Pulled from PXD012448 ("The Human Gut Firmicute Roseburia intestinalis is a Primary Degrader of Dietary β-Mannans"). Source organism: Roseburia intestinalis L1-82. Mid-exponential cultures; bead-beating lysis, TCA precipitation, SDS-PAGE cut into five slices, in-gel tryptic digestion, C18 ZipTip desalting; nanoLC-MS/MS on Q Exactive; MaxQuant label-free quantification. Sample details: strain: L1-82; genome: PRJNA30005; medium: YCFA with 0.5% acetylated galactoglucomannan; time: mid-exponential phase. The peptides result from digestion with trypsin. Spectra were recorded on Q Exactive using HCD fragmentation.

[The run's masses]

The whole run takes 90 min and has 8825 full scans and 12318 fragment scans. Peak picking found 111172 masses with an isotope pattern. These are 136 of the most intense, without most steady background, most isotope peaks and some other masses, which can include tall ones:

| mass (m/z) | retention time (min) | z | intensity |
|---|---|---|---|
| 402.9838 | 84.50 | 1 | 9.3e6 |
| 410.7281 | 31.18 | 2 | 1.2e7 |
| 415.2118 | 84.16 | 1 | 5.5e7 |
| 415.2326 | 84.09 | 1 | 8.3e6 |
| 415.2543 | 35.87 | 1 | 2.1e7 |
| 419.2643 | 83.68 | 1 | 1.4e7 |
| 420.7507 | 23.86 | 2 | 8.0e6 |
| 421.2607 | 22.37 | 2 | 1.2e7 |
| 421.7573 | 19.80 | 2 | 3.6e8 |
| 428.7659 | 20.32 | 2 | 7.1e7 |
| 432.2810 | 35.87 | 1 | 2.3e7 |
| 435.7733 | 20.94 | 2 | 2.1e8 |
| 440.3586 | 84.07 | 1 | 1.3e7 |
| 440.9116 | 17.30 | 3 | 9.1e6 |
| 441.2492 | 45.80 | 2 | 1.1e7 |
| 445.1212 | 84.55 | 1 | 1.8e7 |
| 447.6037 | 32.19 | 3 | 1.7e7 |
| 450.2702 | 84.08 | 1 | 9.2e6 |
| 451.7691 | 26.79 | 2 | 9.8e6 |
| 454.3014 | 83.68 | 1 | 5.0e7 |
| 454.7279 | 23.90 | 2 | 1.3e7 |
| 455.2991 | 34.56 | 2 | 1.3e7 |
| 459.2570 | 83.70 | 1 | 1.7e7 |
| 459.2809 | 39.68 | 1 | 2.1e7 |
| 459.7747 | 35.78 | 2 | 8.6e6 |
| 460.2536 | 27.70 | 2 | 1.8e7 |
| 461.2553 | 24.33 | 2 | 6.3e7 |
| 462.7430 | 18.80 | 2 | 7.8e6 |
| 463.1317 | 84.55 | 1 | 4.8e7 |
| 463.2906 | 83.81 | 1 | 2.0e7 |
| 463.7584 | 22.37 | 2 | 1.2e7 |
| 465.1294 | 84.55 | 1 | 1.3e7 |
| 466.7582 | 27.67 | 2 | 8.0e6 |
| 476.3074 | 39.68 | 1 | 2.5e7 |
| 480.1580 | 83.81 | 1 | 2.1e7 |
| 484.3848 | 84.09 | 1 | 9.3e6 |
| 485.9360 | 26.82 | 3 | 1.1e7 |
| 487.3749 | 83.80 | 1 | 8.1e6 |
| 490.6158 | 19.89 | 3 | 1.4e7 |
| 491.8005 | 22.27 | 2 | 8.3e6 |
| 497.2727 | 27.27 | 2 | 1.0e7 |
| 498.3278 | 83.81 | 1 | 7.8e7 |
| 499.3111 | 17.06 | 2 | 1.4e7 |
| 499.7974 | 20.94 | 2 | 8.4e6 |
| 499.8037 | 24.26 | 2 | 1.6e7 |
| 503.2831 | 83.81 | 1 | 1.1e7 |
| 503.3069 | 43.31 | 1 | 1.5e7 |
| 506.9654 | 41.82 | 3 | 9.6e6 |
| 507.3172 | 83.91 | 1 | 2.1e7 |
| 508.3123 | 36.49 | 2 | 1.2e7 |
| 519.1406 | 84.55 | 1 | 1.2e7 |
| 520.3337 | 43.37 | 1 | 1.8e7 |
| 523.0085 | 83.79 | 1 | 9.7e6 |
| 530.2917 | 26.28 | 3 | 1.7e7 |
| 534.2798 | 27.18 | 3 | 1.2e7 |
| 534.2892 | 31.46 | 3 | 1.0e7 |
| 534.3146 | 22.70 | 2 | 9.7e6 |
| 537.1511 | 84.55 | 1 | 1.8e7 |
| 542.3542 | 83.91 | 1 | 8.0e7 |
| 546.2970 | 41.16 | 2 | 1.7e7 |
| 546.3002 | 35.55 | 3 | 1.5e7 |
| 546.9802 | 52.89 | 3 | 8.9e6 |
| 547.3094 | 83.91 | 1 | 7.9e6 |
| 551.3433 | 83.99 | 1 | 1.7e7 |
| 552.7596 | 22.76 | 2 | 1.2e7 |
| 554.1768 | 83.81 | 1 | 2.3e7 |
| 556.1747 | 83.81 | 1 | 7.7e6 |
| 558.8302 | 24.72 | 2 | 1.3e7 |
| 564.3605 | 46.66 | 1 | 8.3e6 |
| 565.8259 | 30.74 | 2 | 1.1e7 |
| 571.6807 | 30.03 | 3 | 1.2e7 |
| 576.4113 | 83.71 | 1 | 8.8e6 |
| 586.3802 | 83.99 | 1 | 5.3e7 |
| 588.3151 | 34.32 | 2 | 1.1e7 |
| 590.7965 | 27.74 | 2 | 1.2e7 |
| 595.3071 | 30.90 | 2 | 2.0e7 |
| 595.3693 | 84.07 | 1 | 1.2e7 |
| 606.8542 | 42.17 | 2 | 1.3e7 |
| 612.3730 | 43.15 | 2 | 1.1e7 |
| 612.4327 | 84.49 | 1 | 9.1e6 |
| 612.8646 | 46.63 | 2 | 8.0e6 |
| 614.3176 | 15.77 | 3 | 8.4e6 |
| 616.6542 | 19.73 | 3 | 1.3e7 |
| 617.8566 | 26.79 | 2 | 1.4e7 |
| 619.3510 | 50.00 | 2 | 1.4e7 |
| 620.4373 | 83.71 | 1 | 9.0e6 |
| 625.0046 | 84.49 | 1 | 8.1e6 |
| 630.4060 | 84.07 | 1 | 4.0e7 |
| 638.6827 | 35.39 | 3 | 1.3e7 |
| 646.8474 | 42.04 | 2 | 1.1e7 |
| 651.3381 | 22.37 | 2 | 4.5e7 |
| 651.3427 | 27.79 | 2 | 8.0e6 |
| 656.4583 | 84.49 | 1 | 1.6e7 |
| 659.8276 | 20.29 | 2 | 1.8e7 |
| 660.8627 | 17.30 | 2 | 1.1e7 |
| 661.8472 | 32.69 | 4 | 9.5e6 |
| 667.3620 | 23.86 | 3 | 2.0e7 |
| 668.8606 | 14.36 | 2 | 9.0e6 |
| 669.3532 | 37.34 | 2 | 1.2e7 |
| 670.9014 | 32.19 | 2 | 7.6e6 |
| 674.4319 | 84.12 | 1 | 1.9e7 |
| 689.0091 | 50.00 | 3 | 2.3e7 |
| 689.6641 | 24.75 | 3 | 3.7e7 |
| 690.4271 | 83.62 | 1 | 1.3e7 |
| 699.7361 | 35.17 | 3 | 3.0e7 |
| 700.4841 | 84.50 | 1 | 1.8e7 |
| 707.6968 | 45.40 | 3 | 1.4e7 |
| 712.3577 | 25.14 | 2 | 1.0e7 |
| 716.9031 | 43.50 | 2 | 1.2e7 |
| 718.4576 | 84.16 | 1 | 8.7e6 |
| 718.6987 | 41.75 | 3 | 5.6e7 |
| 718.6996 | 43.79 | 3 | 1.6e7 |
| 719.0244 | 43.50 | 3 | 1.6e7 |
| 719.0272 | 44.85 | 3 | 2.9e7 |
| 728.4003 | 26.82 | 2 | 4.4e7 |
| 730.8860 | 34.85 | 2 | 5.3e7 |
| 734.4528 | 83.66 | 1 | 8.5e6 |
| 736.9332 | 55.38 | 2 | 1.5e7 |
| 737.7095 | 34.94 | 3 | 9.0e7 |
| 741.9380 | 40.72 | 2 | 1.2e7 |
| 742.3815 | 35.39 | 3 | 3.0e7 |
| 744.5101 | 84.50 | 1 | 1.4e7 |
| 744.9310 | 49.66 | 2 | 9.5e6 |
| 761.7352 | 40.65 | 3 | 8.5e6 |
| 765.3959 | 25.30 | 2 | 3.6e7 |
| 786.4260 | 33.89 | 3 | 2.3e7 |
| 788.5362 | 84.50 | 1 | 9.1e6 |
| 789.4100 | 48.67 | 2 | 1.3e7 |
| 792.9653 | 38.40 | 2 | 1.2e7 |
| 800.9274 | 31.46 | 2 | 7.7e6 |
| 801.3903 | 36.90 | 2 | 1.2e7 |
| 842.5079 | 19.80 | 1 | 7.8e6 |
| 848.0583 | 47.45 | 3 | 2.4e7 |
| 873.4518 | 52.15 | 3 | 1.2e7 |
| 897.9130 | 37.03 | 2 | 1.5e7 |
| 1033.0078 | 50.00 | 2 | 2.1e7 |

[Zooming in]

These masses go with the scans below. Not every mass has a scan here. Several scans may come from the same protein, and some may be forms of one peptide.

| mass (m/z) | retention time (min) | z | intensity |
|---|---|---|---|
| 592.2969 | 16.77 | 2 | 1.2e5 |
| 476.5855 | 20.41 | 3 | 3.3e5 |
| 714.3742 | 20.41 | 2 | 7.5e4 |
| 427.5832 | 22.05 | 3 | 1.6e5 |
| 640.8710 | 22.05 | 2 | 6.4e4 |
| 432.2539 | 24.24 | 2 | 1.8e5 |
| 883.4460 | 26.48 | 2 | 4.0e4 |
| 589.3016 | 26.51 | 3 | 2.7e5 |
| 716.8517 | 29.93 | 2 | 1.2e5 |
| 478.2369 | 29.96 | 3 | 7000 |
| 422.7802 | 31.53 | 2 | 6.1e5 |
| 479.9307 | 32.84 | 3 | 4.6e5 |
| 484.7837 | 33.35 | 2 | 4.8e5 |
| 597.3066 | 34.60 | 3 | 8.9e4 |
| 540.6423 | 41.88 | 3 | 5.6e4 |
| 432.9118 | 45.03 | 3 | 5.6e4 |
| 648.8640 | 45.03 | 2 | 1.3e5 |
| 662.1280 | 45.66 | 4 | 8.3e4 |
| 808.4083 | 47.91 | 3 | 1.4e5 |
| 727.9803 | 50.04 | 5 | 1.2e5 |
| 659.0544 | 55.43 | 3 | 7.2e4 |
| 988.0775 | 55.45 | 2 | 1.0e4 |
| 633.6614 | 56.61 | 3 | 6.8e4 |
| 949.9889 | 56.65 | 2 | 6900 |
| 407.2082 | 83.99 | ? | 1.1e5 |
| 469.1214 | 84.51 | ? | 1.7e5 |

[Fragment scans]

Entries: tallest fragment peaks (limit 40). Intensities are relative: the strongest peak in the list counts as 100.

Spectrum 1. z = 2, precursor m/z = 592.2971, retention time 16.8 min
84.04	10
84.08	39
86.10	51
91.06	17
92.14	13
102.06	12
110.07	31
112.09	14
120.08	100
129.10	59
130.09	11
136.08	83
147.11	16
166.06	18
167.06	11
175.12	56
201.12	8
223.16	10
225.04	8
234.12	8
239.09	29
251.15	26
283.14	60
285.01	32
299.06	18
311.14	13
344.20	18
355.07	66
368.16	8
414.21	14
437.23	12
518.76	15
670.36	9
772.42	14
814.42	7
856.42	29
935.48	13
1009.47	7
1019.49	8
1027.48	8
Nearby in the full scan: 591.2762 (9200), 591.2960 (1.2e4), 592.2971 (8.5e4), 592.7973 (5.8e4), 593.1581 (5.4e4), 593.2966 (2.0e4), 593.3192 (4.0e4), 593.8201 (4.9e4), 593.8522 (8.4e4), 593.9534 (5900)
Identified fragments:
m/z 120.08: imm(F)
m/z 136.08: imm(Y)
m/z 283.14: a2+
m/z 175.12: y1+
m/z 86.10: imm(L/I)
m/z 856.42: y7-NH3+
m/z 344.20: y5++
m/z 518.76: y8++
m/z 112.09: imm(R-NH3)
m/z 311.14: b2+
m/z 102.06: imm(E)
m/z 437.23: y7++
m/z 84.04: imm(E-H2O)
m/z 670.36: y5-NH3+
m/z 1019.49: y8-NH3+
m/z 368.16: b3+
m/z 1009.47: b8+
Likeliest peptide: FYGENELRR (confidence 0.85)
From: Alanine--tRNA ligase (alaS_1, A0AAQ2UDU3)

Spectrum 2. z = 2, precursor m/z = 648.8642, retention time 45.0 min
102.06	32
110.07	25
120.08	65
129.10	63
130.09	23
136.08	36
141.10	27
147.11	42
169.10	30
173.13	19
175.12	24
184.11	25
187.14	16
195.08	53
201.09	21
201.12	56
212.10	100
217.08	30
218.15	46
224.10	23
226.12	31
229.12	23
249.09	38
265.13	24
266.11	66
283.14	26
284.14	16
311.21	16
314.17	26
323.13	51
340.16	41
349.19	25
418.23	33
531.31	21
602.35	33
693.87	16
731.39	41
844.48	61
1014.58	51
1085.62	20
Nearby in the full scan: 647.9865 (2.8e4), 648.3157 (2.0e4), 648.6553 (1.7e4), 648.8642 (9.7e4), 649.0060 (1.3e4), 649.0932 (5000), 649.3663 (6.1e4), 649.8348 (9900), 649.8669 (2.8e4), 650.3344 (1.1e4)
Identified fragments:
m/z 212.10: b2+
m/z 266.11: b3-NH3+
m/z 129.10: y1-H2O+
m/z 844.48: y8+
m/z 201.12: y2-NH3+
m/z 195.08: b2-NH3+
m/z 1014.58: y10+
m/z 323.13: b4-NH3+
m/z 218.15: y2+
m/z 147.11: y1+
m/z 340.16: b4+
m/z 731.39: y7+
m/z 602.35: y6+
m/z 418.23: y4+
m/z 102.06: imm(E)
m/z 226.12: int PAG
m/z 169.10: int PA
m/z 141.10: int PA-CO
m/z 314.17: int LEA
m/z 283.14: b3+
m/z 184.11: a2+
m/z 265.13: b3-H2O+
m/z 130.09: y1-NH3+
m/z 201.09: int EA
m/z 531.31: y5+
m/z 1085.62: y11+
Likeliest peptide: NPAGILEAIAEAK (confidence 0.99)
From: Alanine--tRNA ligase (alaS_1, A0AAQ2UDU3)

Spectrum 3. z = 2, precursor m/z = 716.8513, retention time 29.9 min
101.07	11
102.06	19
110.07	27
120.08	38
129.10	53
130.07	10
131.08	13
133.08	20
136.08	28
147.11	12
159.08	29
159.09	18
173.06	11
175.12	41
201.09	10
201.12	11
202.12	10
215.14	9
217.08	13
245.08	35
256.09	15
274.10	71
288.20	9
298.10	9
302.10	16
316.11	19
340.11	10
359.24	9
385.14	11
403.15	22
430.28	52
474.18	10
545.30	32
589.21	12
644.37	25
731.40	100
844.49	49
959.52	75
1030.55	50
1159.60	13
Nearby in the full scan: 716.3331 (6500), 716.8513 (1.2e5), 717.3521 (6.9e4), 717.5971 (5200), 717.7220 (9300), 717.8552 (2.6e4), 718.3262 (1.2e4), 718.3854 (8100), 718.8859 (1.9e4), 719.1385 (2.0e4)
Identified fragments:
m/z 731.40: y7+
m/z 959.52: y9+
m/z 274.10: b3+
m/z 430.28: y4+
m/z 1030.55: y10+
m/z 844.49: y8+
m/z 175.12: y1+
m/z 245.08: int DE
m/z 545.30: y5+
m/z 159.08: b2+
m/z 644.37: y6+
m/z 403.15: b4+
m/z 316.11: int DEA
m/z 102.06: imm(E)
m/z 302.10: int GDE
m/z 256.09: b3-H2O+
m/z 131.08: a2+
m/z 217.08: int DE-CO
m/z 1159.60: y11+
m/z 589.21: b6+
m/z 201.12: int LS
m/z 385.14: b4-H2O+
m/z 173.06: int GD
m/z 201.09: int EA
m/z 474.18: b5+
m/z 288.20: y2+
m/z 298.10: int DEA-H2O
m/z 359.24: y3+
Likeliest peptide: TGDEADLSVDAALR (confidence 0.99)
From: Alanine--tRNA ligase (alaS_1, A0AAQ2UDU3)

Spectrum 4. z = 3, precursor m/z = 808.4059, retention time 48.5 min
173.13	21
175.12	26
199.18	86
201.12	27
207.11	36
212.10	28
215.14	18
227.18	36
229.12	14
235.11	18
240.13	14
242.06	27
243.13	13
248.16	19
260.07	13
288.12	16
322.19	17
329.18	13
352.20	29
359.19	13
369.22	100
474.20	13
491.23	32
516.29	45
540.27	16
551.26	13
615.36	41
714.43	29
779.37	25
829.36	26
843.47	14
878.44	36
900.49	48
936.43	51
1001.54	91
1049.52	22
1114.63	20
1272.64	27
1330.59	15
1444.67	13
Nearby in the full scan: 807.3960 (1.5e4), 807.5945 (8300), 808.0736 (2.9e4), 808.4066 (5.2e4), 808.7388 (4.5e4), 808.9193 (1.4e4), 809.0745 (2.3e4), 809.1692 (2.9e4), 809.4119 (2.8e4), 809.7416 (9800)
Identified fragments:
m/z 199.18: a2+
m/z 227.18: b2+
m/z 829.36: y7+
m/z 248.16: y2+
m/z 540.27: y4+
m/z 1330.59: y11+
m/z 359.19: y3-H2O+
Likeliest peptide: LIEGEYFKIEQMLSSDYETK (confidence 0.90)
From: Beta sliding clamp (dnaN, C7GCK5)

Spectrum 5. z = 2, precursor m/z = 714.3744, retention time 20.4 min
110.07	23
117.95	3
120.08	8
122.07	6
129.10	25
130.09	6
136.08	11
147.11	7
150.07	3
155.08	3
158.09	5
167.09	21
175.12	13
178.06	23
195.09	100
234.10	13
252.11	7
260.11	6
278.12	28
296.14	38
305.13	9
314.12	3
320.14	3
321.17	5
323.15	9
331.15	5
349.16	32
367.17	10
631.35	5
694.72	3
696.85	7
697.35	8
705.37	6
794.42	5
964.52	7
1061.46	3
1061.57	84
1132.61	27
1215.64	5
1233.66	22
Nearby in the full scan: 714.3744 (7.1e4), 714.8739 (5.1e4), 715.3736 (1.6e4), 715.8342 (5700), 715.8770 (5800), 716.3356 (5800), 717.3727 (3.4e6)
Identified fragments:
m/z 195.09: b2+
m/z 1061.57: y10+
m/z 296.14: b3+
m/z 349.16: b4-H2O+
m/z 278.12: b3-H2O+
m/z 1132.61: y11+
m/z 110.07: imm(H)
m/z 1233.66: y12+
m/z 167.09: a2+
m/z 175.12: y1+
m/z 136.08: imm(Y)
m/z 367.17: b4+
m/z 964.52: y9+
m/z 705.37: precursor-H2O++
m/z 158.09: y1-NH3+
m/z 1215.64: y12-H2O+
m/z 794.42: y7+
m/z 631.35: y6+
m/z 155.08: int PG
Likeliest peptide: GHTAPGLYSALANR (confidence 0.99)
From: Transketolase (tkt, C7GDL9)

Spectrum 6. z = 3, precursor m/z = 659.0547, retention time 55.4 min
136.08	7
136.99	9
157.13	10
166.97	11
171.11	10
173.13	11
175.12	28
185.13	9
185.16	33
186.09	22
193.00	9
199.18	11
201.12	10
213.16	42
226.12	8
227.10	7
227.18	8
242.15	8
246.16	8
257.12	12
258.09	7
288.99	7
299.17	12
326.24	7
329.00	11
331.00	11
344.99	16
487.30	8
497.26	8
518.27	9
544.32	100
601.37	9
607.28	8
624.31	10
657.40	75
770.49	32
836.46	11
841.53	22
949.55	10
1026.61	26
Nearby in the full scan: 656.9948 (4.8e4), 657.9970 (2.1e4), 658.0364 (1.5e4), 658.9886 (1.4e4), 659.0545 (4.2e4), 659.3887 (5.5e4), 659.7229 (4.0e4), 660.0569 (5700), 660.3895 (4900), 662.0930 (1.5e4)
Identified fragments:
m/z 544.32: y5+
m/z 657.40: y6+
m/z 213.16: b2+
m/z 185.16: a2+
m/z 770.49: y7+
m/z 175.12: y1+
m/z 1026.61: y10+
m/z 841.53: y8+
m/z 186.09: int GQ
m/z 299.17: int IGQ
m/z 257.12: int GQA
m/z 199.18: int LL-CO
m/z 836.46: b8+
m/z 171.11: int LG
m/z 624.31: int PQNNIG
m/z 157.13: int AL-CO
m/z 949.55: b9+
m/z 185.13: int AL
m/z 242.15: int QL
m/z 227.18: int LL
m/z 487.30: y4+
m/z 226.12: int PQ
m/z 246.16: y2+
m/z 326.24: b3+
Likeliest peptide: VLLGPQNNIGQALLGQLAR (confidence 0.99)
From: AIM24 family protein (RIL182_03499, C7G896)

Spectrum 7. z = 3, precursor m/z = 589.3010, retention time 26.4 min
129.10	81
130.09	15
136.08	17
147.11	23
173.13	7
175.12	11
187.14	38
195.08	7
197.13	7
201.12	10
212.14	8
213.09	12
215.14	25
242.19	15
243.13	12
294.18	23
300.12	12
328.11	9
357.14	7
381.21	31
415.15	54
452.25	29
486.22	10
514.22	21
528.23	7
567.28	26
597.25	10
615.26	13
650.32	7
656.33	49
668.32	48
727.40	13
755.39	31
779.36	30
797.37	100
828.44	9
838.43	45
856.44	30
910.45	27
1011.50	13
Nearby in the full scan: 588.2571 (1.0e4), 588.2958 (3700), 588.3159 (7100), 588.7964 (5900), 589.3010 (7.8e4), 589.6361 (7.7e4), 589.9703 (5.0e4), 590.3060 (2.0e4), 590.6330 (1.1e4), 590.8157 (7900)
Identified fragments:
m/z 797.37: y7+
m/z 129.10: y1-H2O+
m/z 415.15: int PDSD
m/z 656.33: b6+
m/z 668.32: y6+
m/z 838.43: b8-H2O+
m/z 187.14: int TI-CO
m/z 755.39: b7+
m/z 381.21: y3+
m/z 779.36: y7-H2O+
m/z 856.44: b8+
m/z 452.25: y4+
m/z 910.45: y8+
m/z 567.28: y5+
m/z 215.14: int TI
m/z 294.18: y2+
m/z 147.11: y1+
m/z 514.22: int PDSDV
m/z 130.09: y1-NH3+
m/z 242.19: b2+
m/z 1011.50: y9+
m/z 615.26: int PDSDVT
m/z 727.40: a7+
m/z 300.12: int PDS
m/z 243.13: int IE
m/z 213.09: int PD
m/z 201.12: int VT
m/z 828.44: a8+
m/z 197.13: int TI-H2O
m/z 650.32: y6-H2O+
m/z 173.13: int VT-CO
Likeliest peptide: KLPDSDVTIETDASFK (confidence 0.99)
From: Beta sliding clamp (dnaN, C7GCK5)

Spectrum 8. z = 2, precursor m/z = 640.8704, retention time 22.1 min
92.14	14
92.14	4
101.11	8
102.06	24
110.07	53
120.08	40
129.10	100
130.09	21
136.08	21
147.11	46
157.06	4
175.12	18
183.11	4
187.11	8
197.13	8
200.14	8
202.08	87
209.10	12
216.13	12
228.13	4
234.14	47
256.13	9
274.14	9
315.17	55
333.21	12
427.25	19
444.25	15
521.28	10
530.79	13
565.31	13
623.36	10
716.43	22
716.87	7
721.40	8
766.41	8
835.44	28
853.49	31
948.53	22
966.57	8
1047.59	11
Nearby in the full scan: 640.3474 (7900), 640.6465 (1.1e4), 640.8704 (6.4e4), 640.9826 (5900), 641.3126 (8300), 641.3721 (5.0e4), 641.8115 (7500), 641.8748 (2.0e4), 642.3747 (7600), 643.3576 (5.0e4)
Identified fragments:
m/z 129.10: y1-H2O+
m/z 202.08: b2+
m/z 315.17: b3+
m/z 110.07: imm(H)
m/z 234.14: y2+
m/z 147.11: y1+
m/z 853.49: y8+
m/z 835.44: b8+
m/z 716.43: y7+
m/z 948.53: b9+
m/z 130.09: y1-NH3+
m/z 427.25: y8++
m/z 565.31: b5+
m/z 333.21: y3+
m/z 216.13: y2-H2O+
m/z 1047.59: b10+
m/z 187.11: int VS
m/z 721.40: b7+
m/z 200.14: int NL-CO
m/z 101.11: imm(K)
m/z 966.57: y9+
m/z 228.13: int NL
Likeliest peptide: SNLLHGVNIVSK (confidence 0.99)
From: Beta sliding clamp (dnaN, C7GCK5)

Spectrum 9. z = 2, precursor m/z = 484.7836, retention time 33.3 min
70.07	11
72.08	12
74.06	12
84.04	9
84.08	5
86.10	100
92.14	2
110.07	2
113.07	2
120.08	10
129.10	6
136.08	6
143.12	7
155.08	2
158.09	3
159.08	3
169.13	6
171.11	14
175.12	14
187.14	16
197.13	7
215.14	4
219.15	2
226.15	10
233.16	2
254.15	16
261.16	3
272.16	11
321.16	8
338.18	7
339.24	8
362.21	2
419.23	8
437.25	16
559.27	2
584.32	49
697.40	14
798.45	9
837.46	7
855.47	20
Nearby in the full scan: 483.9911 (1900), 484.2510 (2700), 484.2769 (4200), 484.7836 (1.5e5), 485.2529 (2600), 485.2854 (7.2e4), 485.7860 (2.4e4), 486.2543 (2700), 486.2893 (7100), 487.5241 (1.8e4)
Identified fragments:
m/z 86.10: imm(L/I)
m/z 584.32: y4+
m/z 855.47: y7+
m/z 254.15: b3-H2O+
m/z 187.14: int TL-CO
m/z 437.25: y3+
m/z 175.12: y1+
m/z 697.40: y5+
m/z 171.11: b2+
m/z 72.08: imm(V)
m/z 74.06: imm(T)
m/z 272.16: b3+
m/z 120.08: imm(F)
m/z 798.45: y6+
m/z 321.16: y2-NH3+
m/z 419.23: y7-H2O++
m/z 143.12: a2+
m/z 338.18: y2+
m/z 197.13: int TL-H2O
m/z 837.46: y7-H2O+
m/z 136.08: imm(Y)
m/z 215.14: int TL
m/z 159.08: int GT
m/z 261.16: int LF
m/z 158.09: y1-NH3+
m/z 233.16: int LF-CO
m/z 362.21: int TLF
Likeliest peptide: LGTLFVYR (confidence 0.99)
From: Global transcriptional regulator CodY (codY, C7GBW9)

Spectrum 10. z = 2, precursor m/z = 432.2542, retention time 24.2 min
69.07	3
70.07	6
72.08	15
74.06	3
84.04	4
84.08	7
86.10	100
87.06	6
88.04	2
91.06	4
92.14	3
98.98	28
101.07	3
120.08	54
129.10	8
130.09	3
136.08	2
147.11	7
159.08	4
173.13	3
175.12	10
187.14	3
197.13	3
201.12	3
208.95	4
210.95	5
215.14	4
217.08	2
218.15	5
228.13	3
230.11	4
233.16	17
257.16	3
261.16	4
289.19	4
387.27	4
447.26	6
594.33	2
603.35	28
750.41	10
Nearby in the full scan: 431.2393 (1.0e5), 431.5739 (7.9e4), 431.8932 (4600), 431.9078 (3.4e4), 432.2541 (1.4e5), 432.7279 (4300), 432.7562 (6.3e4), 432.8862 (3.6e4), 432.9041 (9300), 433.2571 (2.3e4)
Identified fragments:
m/z 86.10: imm(L/I)
m/z 120.08: imm(F)
m/z 603.35: y5+
m/z 233.16: a2+
m/z 72.08: imm(V)
m/z 175.12: y1+
m/z 750.41: y6+
m/z 387.27: y3+
m/z 84.04: imm(E-H2O)
m/z 261.16: b2+
m/z 257.16: y2-NH3+
m/z 217.08: int SE
Likeliest peptide: IFSEIVR (confidence 0.80)
From: Beta sliding clamp (dnaN, C7GCK5), if the peptide is right

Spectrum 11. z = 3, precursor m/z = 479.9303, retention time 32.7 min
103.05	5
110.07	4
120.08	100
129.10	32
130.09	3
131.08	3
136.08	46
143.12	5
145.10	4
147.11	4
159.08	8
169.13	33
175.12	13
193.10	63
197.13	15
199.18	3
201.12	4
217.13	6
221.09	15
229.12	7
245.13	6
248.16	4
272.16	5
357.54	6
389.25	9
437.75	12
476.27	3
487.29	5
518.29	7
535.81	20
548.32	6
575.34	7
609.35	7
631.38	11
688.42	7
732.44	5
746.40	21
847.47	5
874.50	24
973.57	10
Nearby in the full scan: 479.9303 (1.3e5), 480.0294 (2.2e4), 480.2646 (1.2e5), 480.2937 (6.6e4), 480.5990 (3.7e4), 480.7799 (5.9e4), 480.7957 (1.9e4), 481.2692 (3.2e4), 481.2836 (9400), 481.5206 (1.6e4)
Identified fragments:
m/z 120.08: imm(F)
m/z 193.10: a2+
m/z 136.08: imm(Y)
m/z 169.13: int PV-CO
m/z 874.50: y7+
m/z 746.40: y6+
m/z 535.81: y9++
m/z 221.09: b2+
m/z 197.13: int PV
m/z 175.12: y1+
m/z 437.75: y7++
m/z 631.38: y5+
m/z 973.57: y8+
m/z 389.25: y3+
m/z 609.35: y10++
m/z 518.29: y4+
m/z 229.12: int DL
m/z 217.13: int FP-CO
m/z 245.13: int FP
m/z 357.54: y9+++
m/z 487.29: y8++
m/z 201.12: int DL-CO
Likeliest peptide: GYFPVKDLETLR (confidence 0.99)
From: Transketolase (tkt, C7GDL9)

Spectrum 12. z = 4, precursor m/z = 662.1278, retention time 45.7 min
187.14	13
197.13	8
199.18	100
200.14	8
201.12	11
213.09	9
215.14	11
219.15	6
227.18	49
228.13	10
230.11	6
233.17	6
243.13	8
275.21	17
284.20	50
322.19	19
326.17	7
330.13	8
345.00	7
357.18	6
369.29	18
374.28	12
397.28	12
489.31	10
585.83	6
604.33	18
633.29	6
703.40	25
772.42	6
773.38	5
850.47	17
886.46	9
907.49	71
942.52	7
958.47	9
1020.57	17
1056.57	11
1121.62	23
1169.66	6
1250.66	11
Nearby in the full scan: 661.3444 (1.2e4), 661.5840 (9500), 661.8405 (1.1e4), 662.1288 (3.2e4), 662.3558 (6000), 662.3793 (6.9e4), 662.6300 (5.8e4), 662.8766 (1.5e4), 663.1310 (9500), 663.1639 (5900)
Identified fragments:
m/z 199.18: a2+
m/z 907.49: y8+
m/z 284.20: b3+
m/z 227.18: b2+
m/z 703.40: y6+
m/z 1121.62: y10+
m/z 604.33: y5+
m/z 369.29: a4+
m/z 275.21: y2+
m/z 1020.57: y9+
m/z 850.47: y7+
m/z 187.14: int TL-CO
m/z 374.28: y3+
m/z 397.28: b4+
m/z 215.14: int TL
m/z 1250.66: y11+
m/z 201.12: int LS
m/z 489.31: y4+
m/z 228.13: int NL
m/z 197.13: int TL-H2O
m/z 243.13: int LE
m/z 330.13: int VDD
m/z 200.14: int NL-CO
m/z 357.18: int NLE
Likeliest peptide: LLGILSTKENVNLETLGFVDDVKK (confidence 0.99)
From: Global transcriptional regulator CodY (codY, C7GBW9)

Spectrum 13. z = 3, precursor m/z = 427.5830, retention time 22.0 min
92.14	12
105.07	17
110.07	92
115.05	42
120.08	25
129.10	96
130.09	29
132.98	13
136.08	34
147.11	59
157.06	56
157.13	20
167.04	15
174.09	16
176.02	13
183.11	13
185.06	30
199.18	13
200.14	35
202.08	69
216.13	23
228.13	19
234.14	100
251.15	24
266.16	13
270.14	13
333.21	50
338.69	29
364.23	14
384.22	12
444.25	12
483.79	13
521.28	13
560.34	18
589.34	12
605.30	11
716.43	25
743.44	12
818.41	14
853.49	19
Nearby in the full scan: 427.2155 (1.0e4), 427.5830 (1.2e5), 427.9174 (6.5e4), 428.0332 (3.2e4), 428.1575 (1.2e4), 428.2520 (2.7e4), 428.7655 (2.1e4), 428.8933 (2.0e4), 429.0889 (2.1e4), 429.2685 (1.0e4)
Same neutral mass as scan 8, at another charge and at about the same time. The peaks in common include scan 8's b2+, y1+, y2+, y3+, y7+ and y8+.
Identified fragments:
m/z 234.14: y2+
m/z 129.10: y1-H2O+
m/z 110.07: imm(H)
m/z 202.08: b2+
m/z 147.11: y1+
m/z 333.21: y3+
m/z 200.14: int NL-CO
m/z 185.06: b2-NH3+
m/z 130.09: y1-NH3+
m/z 716.43: y7+
m/z 251.15: int LH
m/z 216.13: y2-H2O+
m/z 228.13: int NL
m/z 853.49: y8+
m/z 560.34: y5+
m/z 174.09: a2+
m/z 818.41: b8-NH3+
m/z 364.23: int LLH
m/z 483.79: y9++
m/z 384.22: int GVNI
m/z 605.30: b6-NH3+
Likeliest peptide: SNLLHGVNIVSK (confidence 0.99)
From: Beta sliding clamp (dnaN, C7GCK5)

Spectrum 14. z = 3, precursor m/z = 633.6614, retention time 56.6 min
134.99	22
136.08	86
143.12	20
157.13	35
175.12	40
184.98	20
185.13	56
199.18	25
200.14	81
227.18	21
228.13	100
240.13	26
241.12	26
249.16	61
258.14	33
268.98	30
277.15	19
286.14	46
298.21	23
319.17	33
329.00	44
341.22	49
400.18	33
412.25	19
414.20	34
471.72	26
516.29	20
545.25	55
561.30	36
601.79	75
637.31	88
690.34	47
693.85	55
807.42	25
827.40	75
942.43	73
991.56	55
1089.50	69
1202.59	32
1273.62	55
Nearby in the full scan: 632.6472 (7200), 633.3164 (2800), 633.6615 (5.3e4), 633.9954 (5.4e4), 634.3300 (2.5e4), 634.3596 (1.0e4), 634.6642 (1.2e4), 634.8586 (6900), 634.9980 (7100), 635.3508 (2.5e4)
Identified fragments:
m/z 228.13: int IN
m/z 637.31: y11++
m/z 200.14: int IN-CO
m/z 601.79: y10++
m/z 827.40: y7+
m/z 942.43: y8+
m/z 1089.50: y9+
m/z 185.13: int IA
m/z 693.85: y12++
m/z 545.25: y9++
m/z 1273.62: y11+
m/z 341.22: int INL
m/z 690.34: y6+
m/z 286.14: b3+
m/z 175.12: y1+
m/z 561.30: y5+
m/z 157.13: int IA-CO
m/z 414.20: y7++
m/z 319.17: y3+
m/z 400.18: b4+
m/z 258.14: a3+
m/z 1202.59: y10+
m/z 471.72: y8++
m/z 199.18: int LI-CO
m/z 807.42: y14++
m/z 298.21: int LIA
m/z 227.18: int LI
m/z 412.25: int NLIA
Likeliest peptide: DGINLIALFDHEEIGSR (confidence 0.99)
From: M18 family aminopeptidase (ROSINTL182_08081, C7GDS9)

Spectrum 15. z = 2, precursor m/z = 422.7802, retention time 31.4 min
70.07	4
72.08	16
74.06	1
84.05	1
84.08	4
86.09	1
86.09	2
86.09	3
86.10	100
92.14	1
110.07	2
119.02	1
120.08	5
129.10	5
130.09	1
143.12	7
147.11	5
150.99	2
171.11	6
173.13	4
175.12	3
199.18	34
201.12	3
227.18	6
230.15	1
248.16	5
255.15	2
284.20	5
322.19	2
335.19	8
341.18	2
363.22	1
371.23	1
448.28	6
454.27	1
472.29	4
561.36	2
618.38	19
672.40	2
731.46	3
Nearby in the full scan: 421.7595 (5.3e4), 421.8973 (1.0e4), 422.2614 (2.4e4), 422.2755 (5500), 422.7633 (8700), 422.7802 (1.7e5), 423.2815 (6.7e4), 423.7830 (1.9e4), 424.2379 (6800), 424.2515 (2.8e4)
Identified fragments:
m/z 86.10: imm(L/I)
m/z 199.18: a2+
m/z 618.38: y6+
m/z 335.19: y3+
m/z 143.12: int LG-CO
m/z 171.11: int LG
m/z 227.18: b2+
m/z 448.28: y4+
m/z 129.10: y1-H2O+
m/z 147.11: y1+
m/z 248.16: y2+
m/z 284.20: b3+
m/z 173.13: int LS-CO
m/z 84.08: imm(K-NH3)
m/z 731.46: y7+
m/z 201.12: int LS
m/z 561.36: y5+
m/z 130.09: y1-NH3+
m/z 74.06: imm(T)
m/z 371.23: int GILS
m/z 230.15: y2-H2O+
Likeliest peptide: LLGILSTK (confidence 0.99)
From: Global transcriptional regulator CodY (codY, C7GBW9)

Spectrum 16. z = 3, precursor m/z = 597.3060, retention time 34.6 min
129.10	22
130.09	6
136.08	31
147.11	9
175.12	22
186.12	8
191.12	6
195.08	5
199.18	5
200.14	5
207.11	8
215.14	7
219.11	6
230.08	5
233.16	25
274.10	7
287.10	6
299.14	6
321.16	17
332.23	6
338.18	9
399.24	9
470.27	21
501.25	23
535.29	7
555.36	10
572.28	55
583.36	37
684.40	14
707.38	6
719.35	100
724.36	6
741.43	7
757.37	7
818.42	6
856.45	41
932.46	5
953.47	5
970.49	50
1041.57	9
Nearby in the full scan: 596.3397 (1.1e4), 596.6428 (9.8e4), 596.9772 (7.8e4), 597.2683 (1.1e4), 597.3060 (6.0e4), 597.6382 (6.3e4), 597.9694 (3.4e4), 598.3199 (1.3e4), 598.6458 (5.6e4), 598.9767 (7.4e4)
Identified fragments:
m/z 719.35: y5+
m/z 572.28: y4+
m/z 970.49: b9+
m/z 856.45: b8+
m/z 583.36: b5+
m/z 136.08: imm(Y)
m/z 501.25: y3+
m/z 175.12: y1+
m/z 470.27: b4+
m/z 321.16: y2-NH3+
m/z 684.40: b6+
m/z 555.36: a5+
m/z 338.18: y2+
m/z 399.24: b3+
m/z 741.43: b7+
m/z 215.14: int LT
m/z 535.29: b10++
m/z 274.10: int TGD
m/z 191.12: b3-H2O++
m/z 818.42: y6+
m/z 287.10: int GDN
m/z 219.11: int FA
m/z 932.46: y7+
m/z 953.47: b9-NH3+
m/z 230.08: int DN
Likeliest peptide: RIEALTGDNVFAYYR isolated at M+2 (confidence 0.90)
From: Alanine--tRNA ligase (alaS_1, A0AAQ2UDU3)

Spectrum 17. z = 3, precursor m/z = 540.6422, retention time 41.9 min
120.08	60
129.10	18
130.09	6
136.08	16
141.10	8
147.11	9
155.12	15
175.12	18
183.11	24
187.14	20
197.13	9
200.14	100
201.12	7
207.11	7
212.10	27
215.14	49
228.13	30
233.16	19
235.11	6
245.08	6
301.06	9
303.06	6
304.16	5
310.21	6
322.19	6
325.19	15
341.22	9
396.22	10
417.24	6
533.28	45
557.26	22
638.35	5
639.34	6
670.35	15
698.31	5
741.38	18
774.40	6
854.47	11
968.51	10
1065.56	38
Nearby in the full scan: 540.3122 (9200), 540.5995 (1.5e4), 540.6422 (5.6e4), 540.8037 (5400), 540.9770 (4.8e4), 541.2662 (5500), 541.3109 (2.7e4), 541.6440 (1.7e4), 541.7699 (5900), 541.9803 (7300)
Identified fragments:
m/z 200.14: a2+
m/z 215.14: int LT
m/z 533.28: y9++
m/z 1065.56: y9+
m/z 228.13: b2+
m/z 212.10: int PN
m/z 557.26: y4+
m/z 187.14: int LT-CO
m/z 741.38: y6+
m/z 175.12: y1+
m/z 325.19: int IPN
m/z 670.35: y5+
m/z 854.47: y7+
m/z 968.51: y8+
m/z 396.22: int PNLA
m/z 341.22: b3+
m/z 197.13: int LT-H2O
m/z 322.19: int AIH
Likeliest peptide: NLLTIPNLAIHMNR (confidence 0.99)
From: M18 family aminopeptidase (ROSINTL182_08081, C7GDS9)

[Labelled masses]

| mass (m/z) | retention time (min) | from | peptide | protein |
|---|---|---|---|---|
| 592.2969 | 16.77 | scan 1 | FYGENELRR | Alanine--tRNA ligase (A0AAQ2UDU3) |
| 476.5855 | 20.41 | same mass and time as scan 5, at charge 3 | GHTAPGLYSALANR | tkt |
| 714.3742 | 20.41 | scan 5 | GHTAPGLYSALANR | tkt |
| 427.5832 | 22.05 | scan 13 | SNLLHGVNIVSK | dnaN |
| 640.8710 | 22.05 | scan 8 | SNLLHGVNIVSK | dnaN |
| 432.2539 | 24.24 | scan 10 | IFSEIVR (uncertain) | dnaN, if the peptide is right |
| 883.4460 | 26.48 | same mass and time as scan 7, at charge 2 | KLPDSDVTIETDASFK | dnaN |
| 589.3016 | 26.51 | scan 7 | KLPDSDVTIETDASFK | dnaN |
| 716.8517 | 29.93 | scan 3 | TGDEADLSVDAALR | Alanine--tRNA ligase (A0AAQ2UDU3) |
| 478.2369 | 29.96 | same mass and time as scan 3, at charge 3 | TGDEADLSVDAALR | Alanine--tRNA ligase (A0AAQ2UDU3) |
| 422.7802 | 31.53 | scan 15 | LLGILSTK | codY |
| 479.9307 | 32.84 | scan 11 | GYFPVKDLETLR | tkt |
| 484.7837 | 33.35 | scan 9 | LGTLFVYR | codY |
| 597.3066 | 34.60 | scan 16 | RIEALTGDNVFAYYR isolated at M+2 | Alanine--tRNA ligase (A0AAQ2UDU3) |
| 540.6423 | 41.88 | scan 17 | NLLTIPNLAIHMNR | M18 family aminopeptidase (C7GDS9) |
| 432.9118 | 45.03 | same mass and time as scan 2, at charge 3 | NPAGILEAIAEAK | Alanine--tRNA ligase (A0AAQ2UDU3) |
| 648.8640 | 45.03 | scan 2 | NPAGILEAIAEAK | Alanine--tRNA ligase (A0AAQ2UDU3) |
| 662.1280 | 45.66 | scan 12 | LLGILSTKENVNLETLGFVDDVKK | codY |
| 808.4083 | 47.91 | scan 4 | LIEGEYFKIEQMLSSDYETK | dnaN |
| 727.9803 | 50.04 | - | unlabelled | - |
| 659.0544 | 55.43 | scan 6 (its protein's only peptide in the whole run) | VLLGPQNNIGQALLGQLAR | AIM24 family protein (C7G896) (rests on one peptide) |
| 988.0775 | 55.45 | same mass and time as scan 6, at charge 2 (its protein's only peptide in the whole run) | VLLGPQNNIGQALLGQLAR | AIM24 family protein (C7G896) (rests on one peptide) |
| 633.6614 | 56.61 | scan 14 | DGINLIALFDHEEIGSR | M18 family aminopeptidase (C7GDS9) |
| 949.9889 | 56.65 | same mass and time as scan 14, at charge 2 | DGINLIALFDHEEIGSR | M18 family aminopeptidase (C7GDS9) |
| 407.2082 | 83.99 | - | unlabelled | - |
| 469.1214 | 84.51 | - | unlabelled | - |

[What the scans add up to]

- Scans 1, 2, 3 and 16: 4 peptides of Alanine--tRNA ligase (alaS_1, A0AAQ2UDU3). These scans cover residues 4-12, 553-566, 703-717 and 866-878 of its 886 residues.
- Scans 4, 7, 8 and 13: 3 peptides of Beta sliding clamp (dnaN, C7GCK5). These scans cover residues 26-37, 98-113 and 254-273 of its 388 residues. Scan 10 may belong here too.
- Scans 5 and 11: 2 peptides of Transketolase (tkt, C7GDL9). These scans cover residues 67-92 of its 279 residues.
- Scans 9, 12 and 15: 3 peptides of Global transcriptional regulator CodY (codY, C7GBW9). These scans cover residues 82-105 and 120-127 of its 261 residues.
- Scans 14 and 17: 2 peptides of M18 family aminopeptidase (ROSINTL182_08081, C7GDS9). These scans cover residues 149-162 and 256-272 of its 444 residues.